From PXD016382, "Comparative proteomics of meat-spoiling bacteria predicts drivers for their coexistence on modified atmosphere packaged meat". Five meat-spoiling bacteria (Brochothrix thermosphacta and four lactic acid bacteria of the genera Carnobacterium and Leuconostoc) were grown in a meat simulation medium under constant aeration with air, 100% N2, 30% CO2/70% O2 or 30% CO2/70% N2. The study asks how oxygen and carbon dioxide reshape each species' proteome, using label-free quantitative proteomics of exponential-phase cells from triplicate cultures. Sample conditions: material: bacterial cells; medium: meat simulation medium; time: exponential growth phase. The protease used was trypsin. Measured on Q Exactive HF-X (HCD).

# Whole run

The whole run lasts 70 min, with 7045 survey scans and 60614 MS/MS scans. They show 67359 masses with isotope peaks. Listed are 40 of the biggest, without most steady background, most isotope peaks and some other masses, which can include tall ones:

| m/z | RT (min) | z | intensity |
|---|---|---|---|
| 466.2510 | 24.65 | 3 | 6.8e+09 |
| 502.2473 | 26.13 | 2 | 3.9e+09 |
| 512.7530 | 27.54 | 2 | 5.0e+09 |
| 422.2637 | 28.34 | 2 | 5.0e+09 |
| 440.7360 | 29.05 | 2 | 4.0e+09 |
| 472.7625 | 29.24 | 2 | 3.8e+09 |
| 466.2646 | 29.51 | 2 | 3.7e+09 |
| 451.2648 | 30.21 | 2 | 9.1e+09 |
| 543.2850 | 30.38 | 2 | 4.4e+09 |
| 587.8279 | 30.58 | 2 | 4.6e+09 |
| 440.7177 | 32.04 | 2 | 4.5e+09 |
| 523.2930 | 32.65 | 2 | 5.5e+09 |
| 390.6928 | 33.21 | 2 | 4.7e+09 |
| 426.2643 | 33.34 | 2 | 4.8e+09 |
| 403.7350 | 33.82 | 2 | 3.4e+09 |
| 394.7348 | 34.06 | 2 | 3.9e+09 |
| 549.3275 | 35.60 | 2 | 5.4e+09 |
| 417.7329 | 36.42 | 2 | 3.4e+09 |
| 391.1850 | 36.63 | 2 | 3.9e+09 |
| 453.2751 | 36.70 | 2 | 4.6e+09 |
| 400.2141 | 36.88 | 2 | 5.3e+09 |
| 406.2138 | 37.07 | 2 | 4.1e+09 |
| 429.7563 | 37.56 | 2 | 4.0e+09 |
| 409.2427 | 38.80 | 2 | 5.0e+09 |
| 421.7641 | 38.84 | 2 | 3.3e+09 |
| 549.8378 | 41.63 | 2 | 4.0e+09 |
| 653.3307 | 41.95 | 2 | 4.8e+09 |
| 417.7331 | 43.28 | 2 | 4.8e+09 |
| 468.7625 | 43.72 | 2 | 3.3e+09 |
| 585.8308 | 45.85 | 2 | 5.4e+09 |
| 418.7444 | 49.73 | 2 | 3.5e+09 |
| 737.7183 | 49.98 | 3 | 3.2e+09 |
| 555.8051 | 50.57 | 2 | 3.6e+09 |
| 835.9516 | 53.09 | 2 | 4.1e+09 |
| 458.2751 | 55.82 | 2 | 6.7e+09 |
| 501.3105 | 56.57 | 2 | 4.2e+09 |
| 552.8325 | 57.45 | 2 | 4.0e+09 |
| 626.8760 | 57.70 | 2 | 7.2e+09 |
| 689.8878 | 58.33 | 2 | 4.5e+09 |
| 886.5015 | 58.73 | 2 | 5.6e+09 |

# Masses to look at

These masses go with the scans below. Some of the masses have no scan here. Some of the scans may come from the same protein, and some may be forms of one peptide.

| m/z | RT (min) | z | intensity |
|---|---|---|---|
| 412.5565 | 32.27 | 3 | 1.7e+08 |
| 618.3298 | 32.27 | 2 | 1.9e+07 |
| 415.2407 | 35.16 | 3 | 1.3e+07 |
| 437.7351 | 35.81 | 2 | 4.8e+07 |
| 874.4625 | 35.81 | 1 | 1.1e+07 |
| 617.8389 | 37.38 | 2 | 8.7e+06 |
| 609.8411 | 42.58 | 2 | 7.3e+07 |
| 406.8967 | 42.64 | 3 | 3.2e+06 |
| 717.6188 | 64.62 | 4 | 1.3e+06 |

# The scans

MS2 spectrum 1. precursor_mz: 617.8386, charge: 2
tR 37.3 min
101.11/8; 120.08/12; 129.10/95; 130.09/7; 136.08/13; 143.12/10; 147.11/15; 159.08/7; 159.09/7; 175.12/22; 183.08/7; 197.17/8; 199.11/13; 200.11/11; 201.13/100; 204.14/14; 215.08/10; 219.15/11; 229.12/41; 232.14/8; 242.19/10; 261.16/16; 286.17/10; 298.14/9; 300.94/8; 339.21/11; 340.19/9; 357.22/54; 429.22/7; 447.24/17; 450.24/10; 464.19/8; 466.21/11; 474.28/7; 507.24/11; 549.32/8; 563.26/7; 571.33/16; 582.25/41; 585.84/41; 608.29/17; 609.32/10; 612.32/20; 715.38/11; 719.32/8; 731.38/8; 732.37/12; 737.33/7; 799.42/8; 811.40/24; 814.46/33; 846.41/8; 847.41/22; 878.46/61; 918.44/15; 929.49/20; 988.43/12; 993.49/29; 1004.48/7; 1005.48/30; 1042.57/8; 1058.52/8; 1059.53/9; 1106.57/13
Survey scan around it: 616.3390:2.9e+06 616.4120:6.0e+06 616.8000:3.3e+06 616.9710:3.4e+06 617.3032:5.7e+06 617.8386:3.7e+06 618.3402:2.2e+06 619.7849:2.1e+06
Candidate sequences:
* KLDPTMVGM[Oxidation]VK (99%)
From: DEAD-box ATP-dependent RNA helicase CshB (cshB, A0A9Q3T054)
Assignments: a1 at 101.11, y1-H2O at 129.10, y1-NH3 at 130.09, y1 at 147.11, b2 at 242.19, b3-H2O at 339.21, b3-NH3 at 340.19, b3 at 357.22, internal PTMV at 429.22, y4 at 450.24, y5 at 549.32, prec-CH4SO++ at 585.84, y8-CH4SO at 814.46, y8 at 878.46, y9-CH4SO at 929.49, y9 at 993.49, y10-CH4SO at 1042.57, y10 at 1106.57
Likely also present: DLSADQEDAIR, charge 2, m/z 616.80; its peaks: y1 at 175.12, b2 at 229.12, y4 at 474.28, y6 at 731.38, y7 at 846.41, y9 at 1004.48

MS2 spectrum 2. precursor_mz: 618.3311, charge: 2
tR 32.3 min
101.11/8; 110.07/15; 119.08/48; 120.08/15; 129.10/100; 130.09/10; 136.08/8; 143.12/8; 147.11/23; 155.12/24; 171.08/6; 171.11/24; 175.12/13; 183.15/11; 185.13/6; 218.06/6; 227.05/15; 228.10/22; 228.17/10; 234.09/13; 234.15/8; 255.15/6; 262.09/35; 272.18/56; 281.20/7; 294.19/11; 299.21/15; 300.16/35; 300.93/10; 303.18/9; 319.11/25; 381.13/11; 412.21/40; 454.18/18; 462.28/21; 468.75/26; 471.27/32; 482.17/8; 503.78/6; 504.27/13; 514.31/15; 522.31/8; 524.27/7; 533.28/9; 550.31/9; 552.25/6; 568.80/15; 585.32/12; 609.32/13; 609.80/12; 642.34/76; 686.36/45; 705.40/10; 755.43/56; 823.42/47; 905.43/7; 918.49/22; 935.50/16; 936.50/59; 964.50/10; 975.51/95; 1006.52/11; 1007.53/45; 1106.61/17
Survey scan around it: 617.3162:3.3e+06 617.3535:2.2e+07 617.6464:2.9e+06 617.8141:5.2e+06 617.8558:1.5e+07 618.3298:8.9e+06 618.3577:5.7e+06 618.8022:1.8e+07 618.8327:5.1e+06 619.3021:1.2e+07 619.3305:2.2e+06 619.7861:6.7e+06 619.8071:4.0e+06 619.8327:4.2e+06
Candidate sequences:
* VAEIHGDIEPR (99%)
From: DEAD-box ATP-dependent RNA helicase CshB (cshB, A0A9Q3T054)
Assignments: immonium H at 110.07, a2 at 143.12, b2 at 171.11, y1 at 175.12, y2-NH3 at 255.15, y2 at 272.18, b3 at 300.16, y7++ at 412.21, y8++ at 468.75, y4 at 514.31, a5 at 522.31, y9-H2O++ at 524.27, y9++ at 533.28, b5 at 550.31, y10++ at 568.80, y6 at 686.36, y7 at 823.42, y8-H2O at 918.49, y8 at 936.50

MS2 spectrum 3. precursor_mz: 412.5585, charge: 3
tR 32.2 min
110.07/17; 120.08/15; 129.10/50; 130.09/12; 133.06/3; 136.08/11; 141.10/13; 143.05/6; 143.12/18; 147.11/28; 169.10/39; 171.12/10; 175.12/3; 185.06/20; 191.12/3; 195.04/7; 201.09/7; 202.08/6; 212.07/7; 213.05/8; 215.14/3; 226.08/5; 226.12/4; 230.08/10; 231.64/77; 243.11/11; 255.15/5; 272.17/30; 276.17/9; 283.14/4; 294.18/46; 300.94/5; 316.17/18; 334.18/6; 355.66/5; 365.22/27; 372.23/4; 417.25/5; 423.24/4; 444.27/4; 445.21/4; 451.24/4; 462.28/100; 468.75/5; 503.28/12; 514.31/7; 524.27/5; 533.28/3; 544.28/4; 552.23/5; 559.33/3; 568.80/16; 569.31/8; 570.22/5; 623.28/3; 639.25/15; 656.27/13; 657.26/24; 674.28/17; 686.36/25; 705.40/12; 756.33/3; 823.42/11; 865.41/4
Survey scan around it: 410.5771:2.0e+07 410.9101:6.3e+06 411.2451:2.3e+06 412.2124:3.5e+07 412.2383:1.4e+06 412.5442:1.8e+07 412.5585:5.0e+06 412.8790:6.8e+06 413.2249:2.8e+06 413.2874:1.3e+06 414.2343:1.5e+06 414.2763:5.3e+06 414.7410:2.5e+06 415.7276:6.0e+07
Same neutral mass as scan 2, in a different charge state and at about the same time. Shared peaks include that scan's y1, y2, y4, y6, y7, y8++, y9++ and y10++.
Candidate sequences:
* VAEIHGDIEPR (90%)
From: DEAD-box ATP-dependent RNA helicase CshB (cshB, A0A9Q3T054)
Assignments: immonium H at 110.07, a2 at 143.12, b2 at 171.12, y1 at 175.12, y2-NH3 at 255.15, y2 at 272.17, y8++ at 468.75, y4 at 514.31, y9-H2O++ at 524.27, y9++ at 533.28, y10++ at 568.80, y6 at 686.36, y7 at 823.42

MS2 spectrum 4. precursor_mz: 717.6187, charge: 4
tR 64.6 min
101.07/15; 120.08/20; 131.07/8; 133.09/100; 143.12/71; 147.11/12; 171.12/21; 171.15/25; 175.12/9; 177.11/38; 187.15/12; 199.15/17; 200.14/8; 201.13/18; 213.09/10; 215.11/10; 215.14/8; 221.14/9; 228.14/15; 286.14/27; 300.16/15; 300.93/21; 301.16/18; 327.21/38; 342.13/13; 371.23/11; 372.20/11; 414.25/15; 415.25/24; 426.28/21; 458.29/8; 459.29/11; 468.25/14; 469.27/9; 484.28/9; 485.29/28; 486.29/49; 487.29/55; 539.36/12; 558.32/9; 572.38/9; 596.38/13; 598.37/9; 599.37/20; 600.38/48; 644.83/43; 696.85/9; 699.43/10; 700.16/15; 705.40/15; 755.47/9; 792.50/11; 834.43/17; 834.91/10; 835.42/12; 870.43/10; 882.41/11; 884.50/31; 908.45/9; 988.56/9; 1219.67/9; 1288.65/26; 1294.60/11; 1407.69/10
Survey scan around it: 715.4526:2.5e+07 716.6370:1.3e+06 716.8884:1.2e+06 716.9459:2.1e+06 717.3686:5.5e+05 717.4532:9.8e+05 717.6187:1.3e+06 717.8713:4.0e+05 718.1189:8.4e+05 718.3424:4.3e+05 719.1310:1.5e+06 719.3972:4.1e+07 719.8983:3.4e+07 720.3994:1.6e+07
Candidate sequences:
* GIDIEGVSHVINDDIPDELEFFVHR isolated at M+2 (90%)
From: DEAD-box ATP-dependent RNA helicase CshB (cshB, A0A9Q3T054)
Assignments: immonium F at 120.08, a2 at 143.12, b2 at 171.12, y1 at 175.12, b3 at 286.14, internal IEG at 300.16, internal VIN at 327.21, internal PDE at 342.13, y4 at 558.32, y10++ at 644.83, y5 at 705.40, y6 at 834.43, b9 at 908.45, y10 at 1288.65

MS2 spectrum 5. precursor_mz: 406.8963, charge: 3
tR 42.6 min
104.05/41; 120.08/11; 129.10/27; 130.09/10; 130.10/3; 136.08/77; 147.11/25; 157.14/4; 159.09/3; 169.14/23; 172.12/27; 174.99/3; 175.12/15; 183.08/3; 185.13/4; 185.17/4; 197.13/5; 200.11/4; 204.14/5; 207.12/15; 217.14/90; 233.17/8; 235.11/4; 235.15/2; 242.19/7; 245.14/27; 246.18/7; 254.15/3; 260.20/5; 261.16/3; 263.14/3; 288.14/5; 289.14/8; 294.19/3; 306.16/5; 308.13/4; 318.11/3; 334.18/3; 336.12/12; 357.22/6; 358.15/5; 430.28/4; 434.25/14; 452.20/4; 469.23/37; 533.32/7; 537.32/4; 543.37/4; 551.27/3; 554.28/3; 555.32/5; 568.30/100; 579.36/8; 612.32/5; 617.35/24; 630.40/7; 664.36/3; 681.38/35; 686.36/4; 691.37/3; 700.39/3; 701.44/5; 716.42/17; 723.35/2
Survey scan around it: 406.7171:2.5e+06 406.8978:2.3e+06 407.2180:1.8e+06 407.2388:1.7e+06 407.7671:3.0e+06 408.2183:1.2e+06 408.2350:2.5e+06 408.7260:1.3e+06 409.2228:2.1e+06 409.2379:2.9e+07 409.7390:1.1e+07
Against scan 1, this peptide measures about 16.00 Da lighter. The peaks in common include scan 1's b2, b3 and y1. Shifted by that mass: scan 1's y4 to 434.25, y5 to 533.32.
Candidate sequences:
* KLDPTMVGMVK (99%)
From: DEAD-box ATP-dependent RNA helicase CshB (cshB, A0A9Q3T054)
Assignments: immonium M at 104.05, y1-H2O at 129.10, y1-NH3 at 130.09, y1 at 147.11, b2 at 242.19, y2 at 246.18, b3 at 357.22, y4 at 434.25, y5 at 533.32, b5 at 555.32, y6 at 664.36, b6 at 686.36

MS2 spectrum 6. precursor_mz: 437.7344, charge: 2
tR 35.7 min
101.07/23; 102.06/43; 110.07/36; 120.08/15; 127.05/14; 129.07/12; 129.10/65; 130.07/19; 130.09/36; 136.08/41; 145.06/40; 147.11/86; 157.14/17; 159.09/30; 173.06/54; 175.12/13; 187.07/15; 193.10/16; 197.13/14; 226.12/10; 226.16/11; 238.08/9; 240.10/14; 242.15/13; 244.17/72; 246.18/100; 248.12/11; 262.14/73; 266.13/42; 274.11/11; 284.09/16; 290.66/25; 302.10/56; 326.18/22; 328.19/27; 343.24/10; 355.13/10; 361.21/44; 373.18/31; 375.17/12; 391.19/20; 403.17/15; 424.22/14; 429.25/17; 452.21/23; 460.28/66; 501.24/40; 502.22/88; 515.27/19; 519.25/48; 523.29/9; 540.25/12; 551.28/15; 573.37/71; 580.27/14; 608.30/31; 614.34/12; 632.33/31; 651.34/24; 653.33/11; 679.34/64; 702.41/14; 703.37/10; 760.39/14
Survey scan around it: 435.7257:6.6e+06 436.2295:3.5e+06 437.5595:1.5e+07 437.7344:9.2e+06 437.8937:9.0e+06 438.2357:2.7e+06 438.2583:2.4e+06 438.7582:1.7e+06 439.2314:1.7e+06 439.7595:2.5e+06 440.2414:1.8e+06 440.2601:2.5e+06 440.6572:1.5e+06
Candidate sequences:
* DGEIVDVK (99%)
From: DEAD-box ATP-dependent RNA helicase CshB (cshB, A0A9Q3T054)
Assignments: immonium E at 102.06, y1-H2O at 129.10, y1-NH3 at 130.09, a2 at 145.06, y1 at 147.11, b2 at 173.06, y2 at 246.18, a3 at 274.11, b3-H2O at 284.09, b3 at 302.10, internal IVD at 328.19, y3 at 361.21, y4 at 460.28, y5 at 573.37, y6 at 702.41
Likely also present: GAHWVGAIQEDK, charge 3, m/z 437.56; its peaks: b2 at 129.07, y2 at 262.14, b3 at 266.13, y3 at 391.19, b4 at 452.21, y4 at 519.25, b5 at 551.28, b6 at 608.30, y5 at 632.33, b7 at 679.34, y6 at 703.37, y7 at 760.39

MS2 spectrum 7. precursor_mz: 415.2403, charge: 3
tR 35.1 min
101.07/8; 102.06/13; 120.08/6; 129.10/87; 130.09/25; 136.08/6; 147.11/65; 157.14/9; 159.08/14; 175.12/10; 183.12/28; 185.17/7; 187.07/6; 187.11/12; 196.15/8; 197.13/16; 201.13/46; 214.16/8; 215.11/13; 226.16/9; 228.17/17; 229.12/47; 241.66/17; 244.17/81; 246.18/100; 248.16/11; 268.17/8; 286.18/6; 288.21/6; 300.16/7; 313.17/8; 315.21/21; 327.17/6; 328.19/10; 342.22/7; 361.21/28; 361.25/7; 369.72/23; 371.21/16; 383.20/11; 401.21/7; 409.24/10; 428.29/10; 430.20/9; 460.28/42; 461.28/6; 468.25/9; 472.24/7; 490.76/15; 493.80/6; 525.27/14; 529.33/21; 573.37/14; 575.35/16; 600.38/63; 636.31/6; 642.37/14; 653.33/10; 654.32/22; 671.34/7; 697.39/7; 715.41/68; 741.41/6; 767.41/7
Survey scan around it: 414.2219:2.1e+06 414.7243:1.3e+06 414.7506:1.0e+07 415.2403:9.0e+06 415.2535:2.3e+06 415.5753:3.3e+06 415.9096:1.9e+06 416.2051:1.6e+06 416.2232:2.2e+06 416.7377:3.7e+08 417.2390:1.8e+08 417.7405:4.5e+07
Compared with scan 6, the neutral mass is about 369.24 Da heavier. The peaks in common include that scan's y1, y2, y4 and y5. Moved by the same mass: that scan's b3 to 671.34 (b6 here).
Candidate sequences:
* QIKDGEIVDVK (99%)
From: DEAD-box ATP-dependent RNA helicase CshB (cshB, A0A9Q3T054)
Assignments: a1 at 101.07, immonium E at 102.06, y1-H2O at 129.10, y1-NH3 at 130.09, y1 at 147.11, a2 at 214.16, y2-H2O at 228.17, y2 at 246.18, b6-H2O++ at 327.17, internal IVD at 328.19, prec-H2O+++ at 409.24, internal KDGE at 430.20, y4 at 460.28, b4-NH3 at 468.25, b9-H2O++ at 490.76, b5-NH3 at 525.27, y5 at 573.37, b6-H2O at 653.33, b6-NH3 at 654.32, b6 at 671.34, b7-NH3 at 767.41
Likely also present: LDATLAPK, charge 2, m/z 414.75; its peaks: b2 at 229.12, y2 at 244.17, b3 at 300.16, y3 at 315.21, b4 at 401.21, y4 at 428.29, y6 at 600.38, y7 at 715.41

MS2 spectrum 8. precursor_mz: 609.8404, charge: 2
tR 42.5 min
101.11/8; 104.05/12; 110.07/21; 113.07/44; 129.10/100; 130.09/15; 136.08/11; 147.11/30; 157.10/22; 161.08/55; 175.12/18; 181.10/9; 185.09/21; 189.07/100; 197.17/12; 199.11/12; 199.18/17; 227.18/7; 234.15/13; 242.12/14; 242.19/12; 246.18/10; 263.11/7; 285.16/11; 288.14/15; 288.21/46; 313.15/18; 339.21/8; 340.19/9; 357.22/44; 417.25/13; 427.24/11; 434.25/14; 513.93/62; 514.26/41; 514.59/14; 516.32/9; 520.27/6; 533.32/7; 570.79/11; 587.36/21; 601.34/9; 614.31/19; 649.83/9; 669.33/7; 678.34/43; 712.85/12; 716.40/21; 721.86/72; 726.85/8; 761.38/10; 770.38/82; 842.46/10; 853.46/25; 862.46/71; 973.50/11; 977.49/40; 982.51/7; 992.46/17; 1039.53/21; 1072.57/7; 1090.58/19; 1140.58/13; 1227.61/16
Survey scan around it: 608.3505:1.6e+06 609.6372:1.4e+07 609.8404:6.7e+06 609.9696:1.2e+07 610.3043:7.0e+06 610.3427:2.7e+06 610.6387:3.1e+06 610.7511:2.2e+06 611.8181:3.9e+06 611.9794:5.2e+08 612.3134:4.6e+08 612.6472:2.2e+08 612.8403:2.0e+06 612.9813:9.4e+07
Same neutral mass as scan 5, in a different charge state and at about the same time. The peaks in common include that scan's b2, b3, y1, y2, y4 and y5.
Candidate sequences:
* KLDPTMVGMVK (99%)
From: DEAD-box ATP-dependent RNA helicase CshB (cshB, A0A9Q3T054)
Assignments: a1 at 101.11, immonium M at 104.05, y1-H2O at 129.10, y1-NH3 at 130.09, y1 at 147.11, b2 at 242.19, y2 at 246.18, b3-H2O at 339.21, b3-NH3 at 340.19, b3 at 357.22, y4 at 434.25, y5 at 533.32, b6-NH3 at 669.33, b8 at 842.46, y8 at 862.46, b9 at 973.50, y9 at 977.49, b10 at 1072.57, y10 at 1090.58
Likely also present: GMVPSGASTGEHEAVELR, charge 3, m/z 609.64; its peaks: y1 at 175.12, b2 at 189.07, b3 at 288.14, y2 at 288.21, y3 at 417.25, y4 at 516.32, y6 at 716.40, y7 at 853.46, y8 at 982.51, y9 at 1039.53, y10 at 1140.58, y11 at 1227.61

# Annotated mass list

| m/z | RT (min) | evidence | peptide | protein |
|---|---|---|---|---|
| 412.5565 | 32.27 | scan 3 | VAEIHGDIEPR | cshB |
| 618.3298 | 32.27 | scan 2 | VAEIHGDIEPR | cshB |
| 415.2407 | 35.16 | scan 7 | QIKDGEIVDVK | cshB |
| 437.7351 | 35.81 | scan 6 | DGEIVDVK | cshB |
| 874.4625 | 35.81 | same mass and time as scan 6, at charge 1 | DGEIVDVK | cshB |
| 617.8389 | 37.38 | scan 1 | KLDPTMVGM[Oxidation]VK | cshB |
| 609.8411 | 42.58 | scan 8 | KLDPTMVGMVK | cshB |
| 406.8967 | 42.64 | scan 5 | KLDPTMVGMVK | cshB |
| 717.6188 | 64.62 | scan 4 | GIDIEGVSHVINDDIPDELEFFVHR isolated at M+2 | cshB |

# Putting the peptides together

- Scans 1, 2, 3, 4, 5, 6, 7 and 8: 5 peptides of DEAD-box ATP-dependent RNA helicase CshB (cshB, A0A9Q3T054). These scans cover residues 274-284, 310-334, 373-383 and 397-407 of its 454 residues.